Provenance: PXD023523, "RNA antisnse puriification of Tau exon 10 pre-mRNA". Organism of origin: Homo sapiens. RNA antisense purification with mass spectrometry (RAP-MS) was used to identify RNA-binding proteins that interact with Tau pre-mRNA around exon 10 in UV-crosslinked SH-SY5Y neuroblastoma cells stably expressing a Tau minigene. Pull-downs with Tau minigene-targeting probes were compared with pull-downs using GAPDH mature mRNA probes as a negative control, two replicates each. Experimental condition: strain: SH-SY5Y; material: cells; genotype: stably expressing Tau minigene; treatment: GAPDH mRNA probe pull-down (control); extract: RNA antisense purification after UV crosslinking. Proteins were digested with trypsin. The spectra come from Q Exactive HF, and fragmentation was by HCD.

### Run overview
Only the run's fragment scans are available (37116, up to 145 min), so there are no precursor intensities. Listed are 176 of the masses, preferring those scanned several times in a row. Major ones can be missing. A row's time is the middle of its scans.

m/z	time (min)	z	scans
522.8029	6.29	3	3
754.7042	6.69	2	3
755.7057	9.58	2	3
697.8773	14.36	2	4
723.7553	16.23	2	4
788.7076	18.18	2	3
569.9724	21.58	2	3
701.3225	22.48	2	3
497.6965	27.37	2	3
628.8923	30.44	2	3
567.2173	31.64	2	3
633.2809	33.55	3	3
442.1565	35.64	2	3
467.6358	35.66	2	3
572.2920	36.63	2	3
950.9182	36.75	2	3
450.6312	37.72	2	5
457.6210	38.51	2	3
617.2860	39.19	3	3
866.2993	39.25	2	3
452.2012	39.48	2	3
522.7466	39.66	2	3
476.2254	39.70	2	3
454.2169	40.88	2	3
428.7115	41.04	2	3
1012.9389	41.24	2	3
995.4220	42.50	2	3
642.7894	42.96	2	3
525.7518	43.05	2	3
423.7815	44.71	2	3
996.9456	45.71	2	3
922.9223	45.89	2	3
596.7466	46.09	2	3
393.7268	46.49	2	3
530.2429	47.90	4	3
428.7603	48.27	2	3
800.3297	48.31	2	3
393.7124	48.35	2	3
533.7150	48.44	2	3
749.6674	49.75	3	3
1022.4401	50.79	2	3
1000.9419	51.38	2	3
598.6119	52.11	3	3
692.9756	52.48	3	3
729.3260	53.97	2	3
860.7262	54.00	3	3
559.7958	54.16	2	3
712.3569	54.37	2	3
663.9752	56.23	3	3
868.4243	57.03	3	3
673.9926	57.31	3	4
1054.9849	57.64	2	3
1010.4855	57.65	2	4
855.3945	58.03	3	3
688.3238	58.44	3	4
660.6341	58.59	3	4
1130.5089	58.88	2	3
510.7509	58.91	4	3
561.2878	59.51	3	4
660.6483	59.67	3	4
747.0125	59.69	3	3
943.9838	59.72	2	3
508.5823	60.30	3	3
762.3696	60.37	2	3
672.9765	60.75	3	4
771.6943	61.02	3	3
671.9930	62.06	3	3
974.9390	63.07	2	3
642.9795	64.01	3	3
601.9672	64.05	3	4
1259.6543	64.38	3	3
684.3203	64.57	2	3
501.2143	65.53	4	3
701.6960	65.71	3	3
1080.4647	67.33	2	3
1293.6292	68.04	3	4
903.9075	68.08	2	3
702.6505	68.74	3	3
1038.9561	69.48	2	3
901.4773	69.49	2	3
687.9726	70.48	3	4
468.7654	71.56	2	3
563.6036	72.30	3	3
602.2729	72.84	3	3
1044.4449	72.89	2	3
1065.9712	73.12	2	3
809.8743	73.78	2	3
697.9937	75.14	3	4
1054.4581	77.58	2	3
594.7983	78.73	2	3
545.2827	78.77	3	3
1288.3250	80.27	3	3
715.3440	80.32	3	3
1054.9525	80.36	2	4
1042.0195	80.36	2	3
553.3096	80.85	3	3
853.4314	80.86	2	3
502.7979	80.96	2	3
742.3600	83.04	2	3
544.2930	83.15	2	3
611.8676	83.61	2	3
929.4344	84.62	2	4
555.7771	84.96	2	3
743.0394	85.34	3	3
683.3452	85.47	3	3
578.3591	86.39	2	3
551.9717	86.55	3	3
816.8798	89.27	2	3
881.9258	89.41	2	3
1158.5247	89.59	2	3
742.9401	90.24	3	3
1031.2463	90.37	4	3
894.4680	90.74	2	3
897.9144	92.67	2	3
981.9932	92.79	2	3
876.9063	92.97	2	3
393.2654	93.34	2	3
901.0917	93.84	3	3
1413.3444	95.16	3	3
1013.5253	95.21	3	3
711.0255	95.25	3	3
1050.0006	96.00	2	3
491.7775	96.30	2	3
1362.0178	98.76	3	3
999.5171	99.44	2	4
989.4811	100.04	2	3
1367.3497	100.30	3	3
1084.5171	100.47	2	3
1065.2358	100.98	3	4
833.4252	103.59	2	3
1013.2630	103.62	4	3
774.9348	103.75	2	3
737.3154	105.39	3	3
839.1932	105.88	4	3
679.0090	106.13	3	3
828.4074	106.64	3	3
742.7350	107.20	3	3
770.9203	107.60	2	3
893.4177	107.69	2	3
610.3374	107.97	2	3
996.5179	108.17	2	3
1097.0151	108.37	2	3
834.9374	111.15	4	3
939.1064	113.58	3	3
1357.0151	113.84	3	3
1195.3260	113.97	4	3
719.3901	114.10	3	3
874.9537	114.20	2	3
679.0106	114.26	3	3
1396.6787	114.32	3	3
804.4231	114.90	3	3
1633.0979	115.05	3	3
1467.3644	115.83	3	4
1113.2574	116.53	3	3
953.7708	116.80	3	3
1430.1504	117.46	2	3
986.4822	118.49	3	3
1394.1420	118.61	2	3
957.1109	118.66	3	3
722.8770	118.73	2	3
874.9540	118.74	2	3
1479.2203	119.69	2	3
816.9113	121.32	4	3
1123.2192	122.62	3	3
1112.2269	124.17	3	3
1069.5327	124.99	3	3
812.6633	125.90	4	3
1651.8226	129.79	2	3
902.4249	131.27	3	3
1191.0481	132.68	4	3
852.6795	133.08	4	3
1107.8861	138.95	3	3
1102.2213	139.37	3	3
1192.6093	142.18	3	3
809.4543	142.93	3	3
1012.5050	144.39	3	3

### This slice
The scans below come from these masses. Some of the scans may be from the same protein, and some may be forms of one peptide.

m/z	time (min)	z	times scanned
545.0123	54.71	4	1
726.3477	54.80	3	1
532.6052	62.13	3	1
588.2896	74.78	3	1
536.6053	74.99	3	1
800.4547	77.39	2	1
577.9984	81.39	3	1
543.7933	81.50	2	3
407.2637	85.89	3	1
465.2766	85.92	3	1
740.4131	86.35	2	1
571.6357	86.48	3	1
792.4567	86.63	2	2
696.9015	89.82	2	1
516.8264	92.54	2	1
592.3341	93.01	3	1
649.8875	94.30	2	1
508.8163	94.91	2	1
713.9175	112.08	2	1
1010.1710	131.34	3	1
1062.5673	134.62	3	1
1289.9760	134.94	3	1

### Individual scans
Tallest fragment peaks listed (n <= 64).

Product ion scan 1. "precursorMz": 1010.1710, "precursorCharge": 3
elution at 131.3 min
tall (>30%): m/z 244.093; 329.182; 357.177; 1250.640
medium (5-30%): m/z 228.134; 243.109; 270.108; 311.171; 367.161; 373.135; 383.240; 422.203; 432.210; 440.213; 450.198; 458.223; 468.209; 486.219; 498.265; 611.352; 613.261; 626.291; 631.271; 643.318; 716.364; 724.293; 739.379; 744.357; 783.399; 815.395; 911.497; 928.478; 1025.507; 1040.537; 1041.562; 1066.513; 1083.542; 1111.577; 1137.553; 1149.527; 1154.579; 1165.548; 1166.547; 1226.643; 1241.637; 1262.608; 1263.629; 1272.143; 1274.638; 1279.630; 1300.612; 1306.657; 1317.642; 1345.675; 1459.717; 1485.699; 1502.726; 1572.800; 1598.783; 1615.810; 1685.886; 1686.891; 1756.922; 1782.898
Suggested sequence: unknown

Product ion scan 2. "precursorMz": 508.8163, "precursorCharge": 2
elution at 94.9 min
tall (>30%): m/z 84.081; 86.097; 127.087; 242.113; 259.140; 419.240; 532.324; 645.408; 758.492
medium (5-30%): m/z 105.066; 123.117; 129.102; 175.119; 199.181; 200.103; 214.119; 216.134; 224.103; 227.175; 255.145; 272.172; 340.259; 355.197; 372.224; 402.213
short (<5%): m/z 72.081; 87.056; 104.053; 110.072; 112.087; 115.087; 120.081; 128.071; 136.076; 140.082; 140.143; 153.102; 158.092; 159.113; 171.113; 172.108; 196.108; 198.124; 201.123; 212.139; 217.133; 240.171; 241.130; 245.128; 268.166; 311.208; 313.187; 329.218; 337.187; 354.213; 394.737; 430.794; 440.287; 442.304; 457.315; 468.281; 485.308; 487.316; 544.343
Suggested sequence: SK[Carbamyl]LILFPR
ID confidence: good
Lower-ranked matches: none
From: Large ribosomal subunit protein eL13 (RPL13, P26373)
Assignments:
m/z 86.097: Imm-L/I
m/z 112.087: Imm-R-NH3
m/z 120.081: Imm-F
m/z 158.092: y1-NH3
m/z 175.119: y1
m/z 199.181: internal LI-CO
m/z 217.133: internal FP-CO
m/z 227.175: internal LI
m/z 241.130: b2-H2O
m/z 242.113: b2-NH3
m/z 245.128: internal FP
m/z 255.145: y2-NH3
m/z 259.140: b2
m/z 272.172: y2
m/z 340.259: internal LIL
m/z 354.213: b3-H2O
m/z 355.197: b3-NH3
m/z 372.224: b3
m/z 402.213: y3-NH3
m/z 419.240: y3
m/z 457.315: a4
m/z 468.281: b4-NH3
m/z 485.308: b4
m/z 532.324: y4
m/z 645.408: y5
m/z 758.492: y6

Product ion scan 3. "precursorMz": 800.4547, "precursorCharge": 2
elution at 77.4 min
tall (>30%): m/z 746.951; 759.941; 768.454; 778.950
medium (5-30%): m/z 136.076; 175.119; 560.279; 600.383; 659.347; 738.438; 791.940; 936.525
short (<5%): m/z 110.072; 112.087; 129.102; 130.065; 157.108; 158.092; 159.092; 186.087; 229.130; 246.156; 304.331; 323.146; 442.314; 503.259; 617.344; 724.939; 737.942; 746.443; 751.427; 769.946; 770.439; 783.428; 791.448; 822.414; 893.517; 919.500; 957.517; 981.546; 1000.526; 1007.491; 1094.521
Suggested sequence: RVTIM[Oxidation]PK[Carbamyl]DIQLAR
ID confidence: tentative
Lower-ranked matches: none
From: Histone H3.1 (H3C1, P68431) (or a close relative), if the peptide is right
Assignments:
m/z 112.087: Imm-R-NH3
m/z 157.108: y1-H2O
m/z 158.092: y1-NH3
m/z 175.119: y1
m/z 229.130: y2-NH3
m/z 246.156: y2
m/z 600.383: y5
m/z 617.344: b5
m/z 768.454: prec-CH4SO++
m/z 791.448: prec-H2O++
m/z 791.940: prec-NH3++
m/z 936.525: b8-CH4SO
m/z 1000.526: b8

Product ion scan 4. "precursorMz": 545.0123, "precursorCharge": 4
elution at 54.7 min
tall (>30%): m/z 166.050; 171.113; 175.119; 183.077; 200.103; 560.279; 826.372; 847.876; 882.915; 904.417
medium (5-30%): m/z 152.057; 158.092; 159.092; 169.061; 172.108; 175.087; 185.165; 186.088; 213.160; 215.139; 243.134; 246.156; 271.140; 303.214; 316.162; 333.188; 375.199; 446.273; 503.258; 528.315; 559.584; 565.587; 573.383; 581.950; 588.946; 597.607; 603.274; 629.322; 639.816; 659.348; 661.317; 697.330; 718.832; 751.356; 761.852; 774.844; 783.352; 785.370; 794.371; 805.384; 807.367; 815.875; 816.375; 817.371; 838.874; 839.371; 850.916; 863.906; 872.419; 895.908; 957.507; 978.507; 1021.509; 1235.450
Suggested sequence: AQAVLEEDHYGM[Oxidation]EDVK[Carbamyl]KR
ID confidence: fair
Lower-ranked matches: none
From: Lon protease homolog, mitochondrial (LONP1, P36776), if the peptide is right
Assignments:
m/z 158.092: y1-NH3
m/z 172.108: a2
m/z 175.119: y1
m/z 183.077: b2-NH3
m/z 200.103: b2
m/z 271.140: b3
m/z 303.214: y2
m/z 565.587: y13+++
m/z 573.383: y4
m/z 629.322: y10-CH4SO++
m/z 661.317: y10++
m/z 718.832: y11++
m/z 751.356: y12-CH4SO++
m/z 774.844: y12-NH3++
m/z 783.352: y12++
m/z 815.875: y13-CH4SO++
m/z 816.375: y13-CH4SO++ iso1
m/z 838.874: y13-H2O++
m/z 839.371: b8-NH3
m/z 847.876: y13++
m/z 872.419: y14-CH4SO++
m/z 895.908: y14-NH3++
m/z 904.417: y14++
m/z 957.507: y8-CH4SO
m/z 1021.509: y8

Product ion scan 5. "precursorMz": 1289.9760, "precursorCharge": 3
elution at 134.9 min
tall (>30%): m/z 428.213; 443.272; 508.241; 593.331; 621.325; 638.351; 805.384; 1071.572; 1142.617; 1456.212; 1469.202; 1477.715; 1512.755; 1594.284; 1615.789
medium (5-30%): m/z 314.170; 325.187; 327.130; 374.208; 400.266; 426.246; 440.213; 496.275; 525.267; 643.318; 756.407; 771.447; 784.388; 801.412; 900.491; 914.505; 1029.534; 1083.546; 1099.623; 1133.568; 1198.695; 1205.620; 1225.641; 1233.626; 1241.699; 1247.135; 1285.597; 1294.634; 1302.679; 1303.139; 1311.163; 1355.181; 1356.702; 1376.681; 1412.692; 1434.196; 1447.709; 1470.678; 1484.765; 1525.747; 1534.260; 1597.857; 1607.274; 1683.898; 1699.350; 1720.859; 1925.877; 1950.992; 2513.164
Suggested sequence: VVDNPIYLSDMGAALTGAESHELQDVLEETNIPK[Carbamyl]R
ID confidence: fair
Lower-ranked matches: none
From: Lon protease homolog, mitochondrial (LONP1, P36776), if the peptide is right
Assignments:
m/z 314.170: b3
m/z 325.187: internal NPI
m/z 327.130: internal DNP
m/z 374.208: internal PIY
m/z 426.246: y3-NH3
m/z 428.213: b4
m/z 440.213: internal DNPI
m/z 443.272: y3
m/z 508.241: b5-NH3
m/z 525.267: b5
m/z 621.325: b6-NH3
m/z 638.351: b6
m/z 771.447: y6
m/z 784.388: b7-NH3
m/z 801.412: b7
m/z 900.491: y7
m/z 914.505: b8
m/z 1029.534: y8
m/z 1142.617: y9
m/z 1247.135: y22++
m/z 1311.163: y24++
m/z 1356.702: y11
m/z 1376.681: y25++
m/z 1434.196: y26++
m/z 1469.202: y27-NH3++
m/z 1477.715: y27++
m/z 1484.765: y12
m/z 1525.747: y28-NH3++
m/z 1534.260: y28++
m/z 1597.857: y13
m/z 1607.274: y29-NH3++
m/z 1615.789: y29++
m/z 1720.859: y31++
m/z 1950.992: y16

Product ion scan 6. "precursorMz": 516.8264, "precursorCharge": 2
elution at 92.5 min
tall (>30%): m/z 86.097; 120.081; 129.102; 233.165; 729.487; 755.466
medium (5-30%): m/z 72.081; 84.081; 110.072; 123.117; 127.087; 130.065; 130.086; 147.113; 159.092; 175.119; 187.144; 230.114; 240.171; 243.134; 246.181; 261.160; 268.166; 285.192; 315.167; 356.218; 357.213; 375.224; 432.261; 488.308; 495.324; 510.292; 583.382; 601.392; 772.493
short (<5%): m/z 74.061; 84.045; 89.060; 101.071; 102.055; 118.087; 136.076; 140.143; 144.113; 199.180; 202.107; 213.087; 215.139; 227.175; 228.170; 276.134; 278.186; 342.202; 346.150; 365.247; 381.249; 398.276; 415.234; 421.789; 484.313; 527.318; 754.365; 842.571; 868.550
Suggested sequence: none found

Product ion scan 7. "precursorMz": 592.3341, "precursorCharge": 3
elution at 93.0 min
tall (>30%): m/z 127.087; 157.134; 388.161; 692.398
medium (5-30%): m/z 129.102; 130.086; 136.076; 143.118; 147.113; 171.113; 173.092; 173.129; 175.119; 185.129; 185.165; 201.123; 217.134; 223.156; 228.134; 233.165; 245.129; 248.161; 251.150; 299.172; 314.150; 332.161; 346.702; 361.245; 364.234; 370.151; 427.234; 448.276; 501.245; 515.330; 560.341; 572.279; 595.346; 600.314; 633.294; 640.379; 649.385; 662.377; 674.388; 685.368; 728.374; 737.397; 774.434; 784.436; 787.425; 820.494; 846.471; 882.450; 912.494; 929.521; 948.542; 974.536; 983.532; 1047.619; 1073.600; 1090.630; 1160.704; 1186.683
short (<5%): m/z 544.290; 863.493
Suggested sequence: AISYHLVQK[Carbamyl]PFSLTK
ID confidence: good
Lower-ranked matches: none
From: FAST kinase domain-containing protein 4 (TBRG4, Q969Z0)
Assignments:
m/z 129.102: y1-H2O
m/z 130.086: y1-NH3
m/z 136.076: Imm-Y
m/z 147.113: y1
m/z 157.134: a2
m/z 173.129: internal IS-CO
m/z 185.129: b2
m/z 201.123: internal IS
m/z 217.134: internal PF-CO
m/z 223.156: internal HL-CO
m/z 228.134: internal VQ
m/z 245.129: internal PF
m/z 248.161: y2
m/z 251.150: internal HL
m/z 314.150: internal PFS-H2O
m/z 332.161: internal PFS
m/z 346.702: y6++
m/z 361.245: y3
m/z 370.151: internal SYH-H2O
m/z 388.161: internal SYH
m/z 448.276: y4
m/z 501.245: internal ISYH
m/z 544.290: a5
m/z 572.279: b5
m/z 595.346: y5
m/z 662.377: y11-NH3++
m/z 674.388: y6-H2O
m/z 685.368: b6
m/z 692.398: y6
m/z 784.436: b7
m/z 787.425: y13-NH3++
m/z 846.471: y7-NH3
m/z 863.493: y7
m/z 912.494: b8
m/z 974.536: y8-NH3
m/z 1073.600: y9-NH3
m/z 1090.630: y9
m/z 1186.683: y10-NH3

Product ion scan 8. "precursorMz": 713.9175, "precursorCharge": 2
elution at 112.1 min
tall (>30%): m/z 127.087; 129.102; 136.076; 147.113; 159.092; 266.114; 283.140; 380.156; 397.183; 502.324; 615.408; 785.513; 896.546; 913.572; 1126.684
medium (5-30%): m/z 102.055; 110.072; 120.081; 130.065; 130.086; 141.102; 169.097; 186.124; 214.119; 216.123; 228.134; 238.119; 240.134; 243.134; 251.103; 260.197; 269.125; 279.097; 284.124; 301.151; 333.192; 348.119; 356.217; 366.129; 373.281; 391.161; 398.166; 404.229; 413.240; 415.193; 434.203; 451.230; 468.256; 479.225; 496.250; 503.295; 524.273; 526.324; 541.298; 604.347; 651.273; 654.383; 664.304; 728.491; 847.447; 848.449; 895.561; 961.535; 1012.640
Suggested sequence: EK[Carbamyl]NVQGIIEILK
ID confidence: good
Lower-ranked matches: none
From: Leucine-rich PPR motif-containing protein, mitochondrial (LRPPRC, P42704)
Assignments:
m/z 102.055: a1
m/z 129.102: y1-H2O
m/z 130.086: y1-NH3
m/z 147.113: y1
m/z 186.124: internal NV-CO
m/z 214.119: internal NV
m/z 228.134: internal VQ
m/z 243.134: internal IE
m/z 260.197: y2
m/z 283.140: b2-H2O
m/z 284.124: b2-NH3
m/z 301.151: b2
m/z 356.217: internal IIE
m/z 373.281: y3
m/z 397.183: b3-H2O
m/z 398.166: b3-NH3
m/z 413.240: internal GIIE
m/z 415.193: b3
m/z 496.250: b4-H2O
m/z 502.324: y4
m/z 615.408: y5
m/z 728.491: y6
m/z 785.513: y7
m/z 895.561: y8-H2O
m/z 896.546: y8-NH3
m/z 913.572: y8
m/z 1012.640: y9
m/z 1126.684: y10

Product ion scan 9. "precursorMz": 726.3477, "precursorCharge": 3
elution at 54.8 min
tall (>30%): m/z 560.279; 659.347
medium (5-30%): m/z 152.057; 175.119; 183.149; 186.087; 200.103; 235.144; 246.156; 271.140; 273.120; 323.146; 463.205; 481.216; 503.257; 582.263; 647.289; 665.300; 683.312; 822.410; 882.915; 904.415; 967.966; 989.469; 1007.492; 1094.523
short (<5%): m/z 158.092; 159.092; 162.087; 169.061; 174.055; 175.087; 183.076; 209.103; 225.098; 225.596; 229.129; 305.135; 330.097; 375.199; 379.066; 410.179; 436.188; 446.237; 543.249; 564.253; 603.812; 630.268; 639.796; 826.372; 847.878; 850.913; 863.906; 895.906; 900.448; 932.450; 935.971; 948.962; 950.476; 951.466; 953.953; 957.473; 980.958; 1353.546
Suggested sequence: no reliable match

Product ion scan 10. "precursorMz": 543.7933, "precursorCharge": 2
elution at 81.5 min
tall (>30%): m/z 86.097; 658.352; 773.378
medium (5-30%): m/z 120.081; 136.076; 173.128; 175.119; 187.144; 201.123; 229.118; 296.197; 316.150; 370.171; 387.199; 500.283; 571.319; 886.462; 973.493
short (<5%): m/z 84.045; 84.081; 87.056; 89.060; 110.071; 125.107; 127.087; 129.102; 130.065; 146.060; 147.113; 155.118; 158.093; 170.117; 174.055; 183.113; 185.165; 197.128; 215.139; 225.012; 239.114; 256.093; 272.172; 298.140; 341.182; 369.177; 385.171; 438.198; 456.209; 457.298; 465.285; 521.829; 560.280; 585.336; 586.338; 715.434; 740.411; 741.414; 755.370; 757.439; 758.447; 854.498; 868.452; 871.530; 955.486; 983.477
Suggested sequence: TVDLSSH[Oxidation]LAK
ID confidence: tentative
Lower-ranked matches: none
From: Dolichyl-diphosphooligosaccharide--protein glycosyltransferase subunit 1 (RPN1, P04843), if the peptide is right
Assignments:
m/z 84.081: Imm-K-NH3
m/z 86.097: Imm-L/I
m/z 110.071: Imm-H
m/z 129.102: y1-H2O
m/z 147.113: y1
m/z 173.128: a2
m/z 183.113: b2-H2O
m/z 201.123: b2
m/z 229.118: internal DL
m/z 298.140: b3-H2O
m/z 316.150: b3
m/z 571.319: y5
m/z 658.352: y6
m/z 868.452: y8-H2O
m/z 886.462: y8

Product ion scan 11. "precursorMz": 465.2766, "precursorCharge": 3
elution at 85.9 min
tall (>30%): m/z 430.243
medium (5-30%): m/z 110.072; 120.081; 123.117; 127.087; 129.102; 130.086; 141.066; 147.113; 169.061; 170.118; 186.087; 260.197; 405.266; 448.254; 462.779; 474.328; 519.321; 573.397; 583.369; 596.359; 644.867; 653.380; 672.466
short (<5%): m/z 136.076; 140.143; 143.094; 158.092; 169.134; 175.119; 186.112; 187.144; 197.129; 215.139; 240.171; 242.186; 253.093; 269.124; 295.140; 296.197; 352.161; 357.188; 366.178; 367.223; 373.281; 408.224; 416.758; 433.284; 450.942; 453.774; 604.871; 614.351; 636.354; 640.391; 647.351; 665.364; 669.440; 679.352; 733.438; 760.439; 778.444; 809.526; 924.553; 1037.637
Suggested sequence: ANK[Carbamyl]LDHVVTIIK
ID confidence: good
Lower-ranked matches: none
From: Protein arginine N-methyltransferase 1 (PRMT1, Q99873)
Assignments:
m/z 110.072: Imm-H
m/z 129.102: y1-H2O
m/z 130.086: y1-NH3
m/z 147.113: y1
m/z 158.092: a2
m/z 169.061: b2-NH3
m/z 186.087: b2
m/z 187.144: y3++
m/z 242.186: y2-H2O
m/z 260.197: y2
m/z 352.161: internal DHV
m/z 357.188: b3
m/z 366.178: internal LDH
m/z 373.281: y3
m/z 405.266: y7++
m/z 453.774: y8-H2O++
m/z 462.779: y8++
m/z 474.328: y4
m/z 519.321: y9++
m/z 573.397: y5
m/z 596.359: y10-NH3++
m/z 604.871: y10++
m/z 653.380: y11-NH3++
m/z 672.466: y6
m/z 809.526: y7
m/z 924.553: y8
m/z 1037.637: y9

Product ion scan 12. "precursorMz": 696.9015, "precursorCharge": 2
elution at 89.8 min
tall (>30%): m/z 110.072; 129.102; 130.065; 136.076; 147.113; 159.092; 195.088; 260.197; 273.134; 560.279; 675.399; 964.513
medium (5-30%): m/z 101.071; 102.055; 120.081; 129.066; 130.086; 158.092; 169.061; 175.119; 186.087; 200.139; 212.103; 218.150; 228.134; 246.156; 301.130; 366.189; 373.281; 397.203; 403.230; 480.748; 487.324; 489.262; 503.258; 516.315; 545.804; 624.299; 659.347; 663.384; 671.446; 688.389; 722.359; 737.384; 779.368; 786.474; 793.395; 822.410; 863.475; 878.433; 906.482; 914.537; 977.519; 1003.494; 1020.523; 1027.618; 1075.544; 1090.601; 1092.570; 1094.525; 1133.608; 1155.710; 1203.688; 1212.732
Suggested sequence: HGK[Carbamyl]LQDAINILK
ID confidence: fair
Lower-ranked matches: [Carbamyl]-HGKLQDAINILK (speculative)
From: Leucine-rich PPR motif-containing protein, mitochondrial (LRPPRC, P42704)
Assignments, assuming the first:
m/z 101.071: Imm-Q
m/z 110.072: Imm-H
m/z 129.102: y1-H2O
m/z 130.086: y1-NH3
m/z 147.113: y1
m/z 195.088: b2
m/z 260.197: y2
m/z 366.189: b3
m/z 373.281: y3
m/z 397.203: b7++
m/z 487.324: y4
m/z 671.446: y6
m/z 688.389: prec-NH3++
m/z 722.359: b6
m/z 786.474: y7
m/z 793.395: b7
m/z 906.482: b8
m/z 914.537: y8
m/z 1003.494: b9-NH3
m/z 1020.523: b9
m/z 1027.618: y9
m/z 1133.608: b10

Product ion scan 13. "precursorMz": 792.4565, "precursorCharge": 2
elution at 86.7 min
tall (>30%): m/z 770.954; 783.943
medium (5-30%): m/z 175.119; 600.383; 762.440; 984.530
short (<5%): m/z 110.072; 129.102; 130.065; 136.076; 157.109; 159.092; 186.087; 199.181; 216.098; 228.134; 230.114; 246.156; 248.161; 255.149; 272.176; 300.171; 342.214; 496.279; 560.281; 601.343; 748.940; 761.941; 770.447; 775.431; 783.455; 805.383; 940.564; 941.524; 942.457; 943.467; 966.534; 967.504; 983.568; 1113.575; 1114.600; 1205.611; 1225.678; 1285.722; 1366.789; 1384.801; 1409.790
Suggested sequence: RVTIMPK[Carbamyl]DIQLAR
ID confidence: fair
Lower-ranked matches: [Carbamyl]-RVTIMPKDIQLAR (speculative)
From: Histone H3.1 (H3C1, P68431) (or a close relative)
Assignments, assuming the first:
m/z 157.109: y1-H2O
m/z 175.119: y1
m/z 246.156: y2
m/z 342.214: y3-NH3
m/z 600.383: y5
m/z 601.343: b5
m/z 783.455: prec-H2O++
m/z 783.943: prec-NH3++
m/z 966.534: b8-H2O
m/z 967.504: b8-NH3
m/z 983.568: y8
m/z 984.530: b8
m/z 1114.600: y9
m/z 1225.678: b10
m/z 1409.790: b12

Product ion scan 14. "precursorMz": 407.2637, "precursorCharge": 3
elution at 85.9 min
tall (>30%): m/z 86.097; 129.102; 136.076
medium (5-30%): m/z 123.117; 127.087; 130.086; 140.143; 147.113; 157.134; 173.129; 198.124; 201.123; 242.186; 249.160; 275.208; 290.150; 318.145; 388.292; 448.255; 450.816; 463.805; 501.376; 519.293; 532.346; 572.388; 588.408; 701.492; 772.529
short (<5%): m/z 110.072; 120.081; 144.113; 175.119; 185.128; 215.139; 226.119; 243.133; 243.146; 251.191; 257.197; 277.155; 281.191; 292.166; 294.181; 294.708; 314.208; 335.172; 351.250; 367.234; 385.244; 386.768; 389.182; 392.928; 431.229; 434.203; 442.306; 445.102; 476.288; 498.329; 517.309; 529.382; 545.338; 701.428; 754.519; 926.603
Suggested sequence: [Carbamyl]-LYKALSLLKK
ID confidence: tentative
Lower-ranked matches: LYK[Carbamyl]ALSLLKK (speculative)
From: Lon protease homolog, mitochondrial (LONP1, P36776)
Assignments, assuming the first:
m/z 86.097: Imm-L/I
m/z 129.102: a1
m/z 130.086: y1-NH3
m/z 136.076: Imm-Y
m/z 147.113: y1
m/z 157.134: internal AL-CO
m/z 173.129: internal LS-CO
m/z 185.128: internal AL
m/z 201.123: internal LS
m/z 242.186: internal LK
m/z 251.191: y4++
m/z 257.197: y2-H2O
m/z 275.208: y2
m/z 292.166: a2
m/z 294.708: y5++
m/z 314.208: internal LSL
m/z 351.250: y6++
m/z 385.244: internal ALSL
m/z 386.768: y7++
m/z 388.292: y3
m/z 431.229: b3-NH3
m/z 442.306: y8-NH3++
m/z 448.255: b3
m/z 450.816: y8++
m/z 476.288: internal YKAL
m/z 501.376: y4
m/z 519.293: b4
m/z 532.346: y9++
m/z 588.408: y5
m/z 701.492: y6
m/z 754.519: y7-H2O
m/z 772.529: y7

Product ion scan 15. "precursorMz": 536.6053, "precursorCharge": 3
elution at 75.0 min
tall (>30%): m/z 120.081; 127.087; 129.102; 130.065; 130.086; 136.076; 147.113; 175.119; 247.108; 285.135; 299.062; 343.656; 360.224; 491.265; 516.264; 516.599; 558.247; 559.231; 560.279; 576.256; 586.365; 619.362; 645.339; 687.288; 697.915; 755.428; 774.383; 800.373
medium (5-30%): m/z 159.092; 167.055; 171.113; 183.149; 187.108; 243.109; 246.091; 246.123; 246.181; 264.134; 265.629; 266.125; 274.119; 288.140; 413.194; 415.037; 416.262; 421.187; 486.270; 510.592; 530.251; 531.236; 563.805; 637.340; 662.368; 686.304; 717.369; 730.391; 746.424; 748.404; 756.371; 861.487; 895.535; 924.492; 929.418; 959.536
Suggested sequence: no peptide assigned

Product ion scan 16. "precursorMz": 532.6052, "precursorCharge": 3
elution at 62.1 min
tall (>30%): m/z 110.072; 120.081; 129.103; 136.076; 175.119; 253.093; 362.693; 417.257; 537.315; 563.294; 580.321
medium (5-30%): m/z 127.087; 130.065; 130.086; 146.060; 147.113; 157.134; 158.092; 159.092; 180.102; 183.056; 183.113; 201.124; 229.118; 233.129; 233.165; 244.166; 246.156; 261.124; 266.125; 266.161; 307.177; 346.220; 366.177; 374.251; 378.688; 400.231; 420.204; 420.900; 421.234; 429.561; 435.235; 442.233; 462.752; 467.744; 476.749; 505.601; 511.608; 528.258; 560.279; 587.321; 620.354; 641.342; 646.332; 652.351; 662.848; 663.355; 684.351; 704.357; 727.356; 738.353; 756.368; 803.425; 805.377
Suggested sequence: LDHKFDLM[Oxidation]YAK[Carbamyl]R
ID confidence: good
Lower-ranked matches: none
From: Tubulin alpha-1A chain (TUBA1A, Q71U36) (or a close relative)
Assignments:
m/z 110.072: Imm-H
m/z 120.081: Imm-F
m/z 136.076: Imm-Y
m/z 158.092: y1-NH3
m/z 175.119: y1
m/z 201.124: a2
m/z 229.118: b2
m/z 253.093: internal DH
m/z 266.161: internal HK
m/z 346.220: y2
m/z 366.177: b3
m/z 378.688: b6++
m/z 400.231: y3-NH3
m/z 417.257: y3
m/z 435.235: b7++
m/z 528.258: internal DHKF
m/z 563.294: y4-NH3
m/z 580.321: y4
m/z 641.342: b5
m/z 652.351: y10-CH4SO++
m/z 663.355: y5-CH4SO
m/z 684.351: y10++
m/z 727.356: y5
m/z 738.353: b6-H2O
m/z 756.368: b6

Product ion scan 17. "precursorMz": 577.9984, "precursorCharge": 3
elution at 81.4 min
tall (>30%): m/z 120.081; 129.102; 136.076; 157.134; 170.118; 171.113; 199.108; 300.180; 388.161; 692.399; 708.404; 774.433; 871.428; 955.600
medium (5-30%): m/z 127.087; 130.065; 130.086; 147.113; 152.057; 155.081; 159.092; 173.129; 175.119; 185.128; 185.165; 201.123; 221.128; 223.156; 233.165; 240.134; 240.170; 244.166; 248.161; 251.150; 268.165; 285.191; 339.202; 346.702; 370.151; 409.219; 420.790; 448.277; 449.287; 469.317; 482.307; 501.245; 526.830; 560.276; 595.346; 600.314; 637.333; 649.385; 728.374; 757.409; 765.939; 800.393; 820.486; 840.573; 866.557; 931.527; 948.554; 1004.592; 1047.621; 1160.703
Relative to scan 7, the neutral mass is about 43.01 Da lighter. Recurring here: that scan's b2, y1, y2, y4, y5, y6 and y6++. Shifted by that mass: scan 7's y7 to 820.486, y9 to 1047.621.
Suggested sequence: AISYHLVQKPFSLTK
ID confidence: firm
Lower-ranked matches: none
From: FAST kinase domain-containing protein 4 (TBRG4, Q969Z0)
Assignments:
m/z 120.081: Imm-F
m/z 129.102: y1-H2O
m/z 130.086: y1-NH3
m/z 136.076: Imm-Y
m/z 147.113: y1
m/z 157.134: a2
m/z 185.128: b2
m/z 244.166: a3
m/z 248.161: y2
m/z 346.702: y6++
m/z 370.151: internal SYH-H2O
m/z 388.161: internal SYH
m/z 448.277: y4
m/z 469.317: internal LVQK
m/z 501.245: internal ISYH
m/z 595.346: y5
m/z 649.385: y11++
m/z 692.399: y6
m/z 774.433: y13++
m/z 820.486: y7
m/z 931.527: y8-NH3
m/z 948.554: y8
m/z 1047.621: y9
m/z 1160.703: y10

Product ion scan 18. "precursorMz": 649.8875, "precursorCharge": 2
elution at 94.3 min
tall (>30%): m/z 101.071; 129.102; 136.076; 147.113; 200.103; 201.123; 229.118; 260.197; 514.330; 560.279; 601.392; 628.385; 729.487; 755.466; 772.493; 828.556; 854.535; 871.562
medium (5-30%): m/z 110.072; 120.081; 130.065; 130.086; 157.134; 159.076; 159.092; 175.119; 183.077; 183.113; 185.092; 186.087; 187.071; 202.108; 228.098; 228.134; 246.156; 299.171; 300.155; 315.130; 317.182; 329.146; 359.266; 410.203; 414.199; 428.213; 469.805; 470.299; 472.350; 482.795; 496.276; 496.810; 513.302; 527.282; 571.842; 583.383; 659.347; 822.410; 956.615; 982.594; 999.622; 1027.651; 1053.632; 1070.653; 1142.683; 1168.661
Suggested sequence: LDAQVK[Carbamyl]ELVLK
ID confidence: good
Lower-ranked matches: none
From: Dolichyl-diphosphooligosaccharide--protein glycosyltransferase subunit 1 (RPN1, P04843)
Assignments:
m/z 101.071: Imm-Q
m/z 129.102: y1-H2O
m/z 130.086: y1-NH3
m/z 147.113: y1
m/z 159.076: internal DA-CO
m/z 187.071: internal DA
m/z 200.103: internal AQ
m/z 201.123: a2
m/z 228.134: internal QV
m/z 229.118: b2
m/z 260.197: y2
m/z 299.171: internal AQV
m/z 300.155: b3
m/z 315.130: internal DAQ
m/z 359.266: y3
m/z 410.203: b4-H2O
m/z 414.199: internal DAQV
m/z 428.213: b4
m/z 472.350: y4
m/z 513.302: internal VK[Carbamyl]EL
m/z 527.282: b5
m/z 583.383: y5-H2O
m/z 601.392: y5
m/z 755.466: y6-NH3
m/z 772.493: y6
m/z 854.535: y7-NH3
m/z 871.562: y7
m/z 982.594: y8-NH3
m/z 999.622: y8
m/z 1053.632: y9-NH3
m/z 1070.653: y9
m/z 1168.661: y10-NH3

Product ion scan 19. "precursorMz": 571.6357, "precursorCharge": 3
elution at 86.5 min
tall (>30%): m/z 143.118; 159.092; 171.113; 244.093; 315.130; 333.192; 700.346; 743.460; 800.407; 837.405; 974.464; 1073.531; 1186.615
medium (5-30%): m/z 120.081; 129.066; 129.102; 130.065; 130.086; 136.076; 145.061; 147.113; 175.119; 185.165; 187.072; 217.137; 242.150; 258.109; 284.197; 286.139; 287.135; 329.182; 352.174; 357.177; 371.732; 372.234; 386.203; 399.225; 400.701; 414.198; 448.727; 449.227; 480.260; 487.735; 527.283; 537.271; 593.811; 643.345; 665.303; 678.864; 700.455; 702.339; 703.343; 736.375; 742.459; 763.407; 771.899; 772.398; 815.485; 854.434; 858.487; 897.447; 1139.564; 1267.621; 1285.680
Suggested sequence: LQDAINILKEM[Oxidation]KEK with an aluminium ion in place of three protons (+23.958 Da) (unlocalised)
ID confidence: speculative
Lower-ranked matches: none
From: Leucine-rich PPR motif-containing protein, mitochondrial (LRPPRC, P42704), if the peptide is right
Assignments:
m/z 129.102: y1-H2O
m/z 130.086: y1-NH3
m/z 147.113: y1
m/z 242.150: b2
m/z 329.182: a3
m/z 357.177: b3
m/z 643.345: b11++
m/z 678.864: y11++
m/z 736.375: y12++
m/z 800.407: y13++
m/z 1285.680: b11

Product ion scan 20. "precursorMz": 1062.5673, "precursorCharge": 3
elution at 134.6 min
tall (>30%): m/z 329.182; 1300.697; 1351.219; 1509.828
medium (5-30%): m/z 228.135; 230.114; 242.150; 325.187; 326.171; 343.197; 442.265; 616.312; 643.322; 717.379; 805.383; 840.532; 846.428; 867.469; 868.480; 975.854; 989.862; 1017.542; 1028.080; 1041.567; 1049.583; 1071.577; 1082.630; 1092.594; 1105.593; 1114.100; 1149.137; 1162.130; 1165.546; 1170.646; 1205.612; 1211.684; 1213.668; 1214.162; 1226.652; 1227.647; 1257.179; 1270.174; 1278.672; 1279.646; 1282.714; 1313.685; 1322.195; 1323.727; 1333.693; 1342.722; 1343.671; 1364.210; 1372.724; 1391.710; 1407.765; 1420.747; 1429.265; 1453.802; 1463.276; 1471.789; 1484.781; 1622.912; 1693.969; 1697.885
Suggested sequence: TVQLTSSELESTLETLK[Carbamyl]AENQPIRDVLK
ID confidence: speculative
Lower-ranked matches: none
From: Leucine-rich PPR motif-containing protein, mitochondrial (LRPPRC, P42704), if the peptide is right
Assignments:
m/z 325.187: internal QLT-H2O
m/z 329.182: b3
m/z 343.197: internal QLT
m/z 442.265: b4
m/z 717.379: b7
m/z 840.532: y7
m/z 846.428: b8
m/z 1049.583: y18++
m/z 1082.630: y9
m/z 1105.593: y19-NH3++
m/z 1114.100: y19++
m/z 1162.130: y20-NH3++
m/z 1170.646: y20++
m/z 1211.684: y10
m/z 1226.652: y21-NH3++
m/z 1270.174: y22-NH3++
m/z 1278.672: b23++
m/z 1282.714: y11
m/z 1313.685: y23-NH3++
m/z 1322.195: y23++
m/z 1364.210: y24-NH3++
m/z 1372.724: y24++
m/z 1420.747: y25-NH3++
m/z 1429.265: y25++
m/z 1453.802: y12
m/z 1484.781: y26-NH3++

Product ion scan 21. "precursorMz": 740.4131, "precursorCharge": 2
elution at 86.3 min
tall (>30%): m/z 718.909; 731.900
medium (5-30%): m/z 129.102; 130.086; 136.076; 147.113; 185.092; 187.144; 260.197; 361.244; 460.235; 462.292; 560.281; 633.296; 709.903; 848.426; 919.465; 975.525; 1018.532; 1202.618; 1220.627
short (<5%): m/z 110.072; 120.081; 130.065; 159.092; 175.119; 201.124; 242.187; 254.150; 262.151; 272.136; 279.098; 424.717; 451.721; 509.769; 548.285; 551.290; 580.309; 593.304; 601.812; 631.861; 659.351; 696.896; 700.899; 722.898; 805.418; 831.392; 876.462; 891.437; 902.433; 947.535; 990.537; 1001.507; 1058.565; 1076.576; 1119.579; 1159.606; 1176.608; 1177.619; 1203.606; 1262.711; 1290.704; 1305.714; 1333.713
Suggested sequence: RDYLK[Carbamyl]EAVTTLK
ID confidence: good
Lower-ranked matches: none
From: Leucine-rich PPR motif-containing protein, mitochondrial (LRPPRC, P42704)
Assignments:
m/z 129.102: y1-H2O
m/z 130.086: y1-NH3
m/z 136.076: Imm-Y
m/z 147.113: y1
m/z 201.124: internal VT
m/z 242.187: y2-H2O
m/z 260.197: y2
m/z 272.136: b2
m/z 279.098: internal DY
m/z 361.244: y3
m/z 424.717: b6++
m/z 451.721: b7-NH3++
m/z 460.235: b7++
m/z 462.292: y4
m/z 509.769: b8++
m/z 548.285: b4
m/z 551.290: b9-H2O++
m/z 601.812: b10-H2O++
m/z 731.900: prec-NH3++
m/z 831.392: b6-NH3
m/z 848.426: b6
m/z 902.433: b7-NH3
m/z 919.465: b7
m/z 990.537: a8
m/z 1001.507: b8-NH3
m/z 1018.532: b8
m/z 1119.579: b9
m/z 1202.618: b10-H2O
m/z 1203.606: b10-NH3
m/z 1220.627: b10
m/z 1305.714: y11-H2O
m/z 1333.713: b11

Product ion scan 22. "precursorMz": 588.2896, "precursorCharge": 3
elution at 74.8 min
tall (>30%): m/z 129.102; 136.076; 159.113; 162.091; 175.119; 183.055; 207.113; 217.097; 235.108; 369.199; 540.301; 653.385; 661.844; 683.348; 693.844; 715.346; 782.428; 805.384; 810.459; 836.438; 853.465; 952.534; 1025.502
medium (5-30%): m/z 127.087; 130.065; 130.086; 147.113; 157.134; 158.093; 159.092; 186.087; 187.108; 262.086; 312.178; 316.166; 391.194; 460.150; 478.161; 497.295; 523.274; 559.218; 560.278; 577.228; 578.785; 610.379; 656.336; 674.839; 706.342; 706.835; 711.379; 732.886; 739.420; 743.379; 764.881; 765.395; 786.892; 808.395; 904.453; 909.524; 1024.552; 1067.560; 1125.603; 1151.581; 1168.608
Suggested sequence: FSVGGM[Oxidation]TDVAEIK[Carbamyl]GHR
ID confidence: good
Lower-ranked matches: none
From: Lon protease homolog, mitochondrial (LONP1, P36776)
Assignments:
m/z 158.093: y1-NH3
m/z 159.113: internal SV-CO
m/z 175.119: y1
m/z 187.108: internal SV
m/z 207.113: a2
m/z 217.097: b2-H2O
m/z 235.108: b2
m/z 262.086: internal GGM[Oxidation]
m/z 312.178: y2
m/z 316.166: b3-H2O
m/z 369.199: y3
m/z 391.194: b4
m/z 523.274: y4-NH3
m/z 540.301: y4
m/z 653.385: y5
m/z 683.348: y13-CH4SO++
m/z 706.342: y13-H2O++
m/z 706.835: y13-NH3++
m/z 715.346: y13++
m/z 732.886: y14-CH4SO++
m/z 764.881: y14++
m/z 765.395: y6-NH3
m/z 782.428: y6
m/z 808.395: y15++
m/z 836.438: y7-NH3
m/z 853.465: y7
m/z 952.534: y8
m/z 1067.560: y9
m/z 1151.581: y10-NH3
m/z 1168.608: y10

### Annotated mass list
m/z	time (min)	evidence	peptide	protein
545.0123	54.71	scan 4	AQAVLEEDHYGM[Oxidation]EDVK[Carbamyl]KR (uncertain)	LONP1, if the peptide is right
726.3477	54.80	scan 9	unknown	-
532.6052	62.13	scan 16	LDHKFDLM[Oxidation]YAK[Carbamyl]R	TUBA1A (or a close relative)
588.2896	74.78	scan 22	FSVGGM[Oxidation]TDVAEIK[Carbamyl]GHR	LONP1
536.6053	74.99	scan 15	unknown	-
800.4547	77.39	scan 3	RVTIM[Oxidation]PK[Carbamyl]DIQLAR (only a guess)	H3C1 (or a close relative), if the peptide is right
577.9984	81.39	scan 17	AISYHLVQKPFSLTK	TBRG4
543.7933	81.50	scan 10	TVDLSSH[Oxidation]LAK (uncertain)	RPN1, if the peptide is right
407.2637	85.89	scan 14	[Carbamyl]-LYKALSLLKK (site uncertain)	LONP1
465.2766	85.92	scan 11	ANK[Carbamyl]LDHVVTIIK	PRMT1
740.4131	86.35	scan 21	RDYLK[Carbamyl]EAVTTLK	LRPPRC
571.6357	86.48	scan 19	LQDAINILKEM[Oxidation]KEK with an aluminium ion in place of three protons (+23.958 Da) (unlocalised) (only a guess)	LRPPRC, if the peptide is right
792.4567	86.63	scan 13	RVTIMPK[Carbamyl]DIQLAR (site uncertain)	H3C1 (or a close relative)
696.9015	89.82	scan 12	HGK[Carbamyl]LQDAINILK (site uncertain)	LRPPRC
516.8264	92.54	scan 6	unknown	-
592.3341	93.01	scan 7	AISYHLVQK[Carbamyl]PFSLTK	TBRG4
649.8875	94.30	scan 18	LDAQVK[Carbamyl]ELVLK	RPN1
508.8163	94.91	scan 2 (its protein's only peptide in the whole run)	SK[Carbamyl]LILFPR	RPL13 (rests on one peptide)
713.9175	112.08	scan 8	EK[Carbamyl]NVQGIIEILK	LRPPRC
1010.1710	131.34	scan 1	unknown	-
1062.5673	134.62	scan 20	TVQLTSSELESTLETLK[Carbamyl]AENQPIRDVLK (only a guess)	LRPPRC, if the peptide is right
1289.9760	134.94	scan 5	VVDNPIYLSDMGAALTGAESHELQDVLEETNIPK[Carbamyl]R (uncertain)	LONP1, if the peptide is right

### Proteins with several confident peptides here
- Scans 8, 12 and 21: 3 peptides of Leucine-rich PPR motif-containing protein, mitochondrial (LRPPRC, P42704). These scans cover residues 452-463, 761-772 and 1117-1128 of its 1394 residues. Scans 19 and 20 may belong here too.
- Scans 14 and 22: 2 peptides of Lon protease homolog, mitochondrial (LONP1, P36776). These scans cover residues 359-368 and 547-562 of its 959 residues. Scans 4 and 5 may belong here too.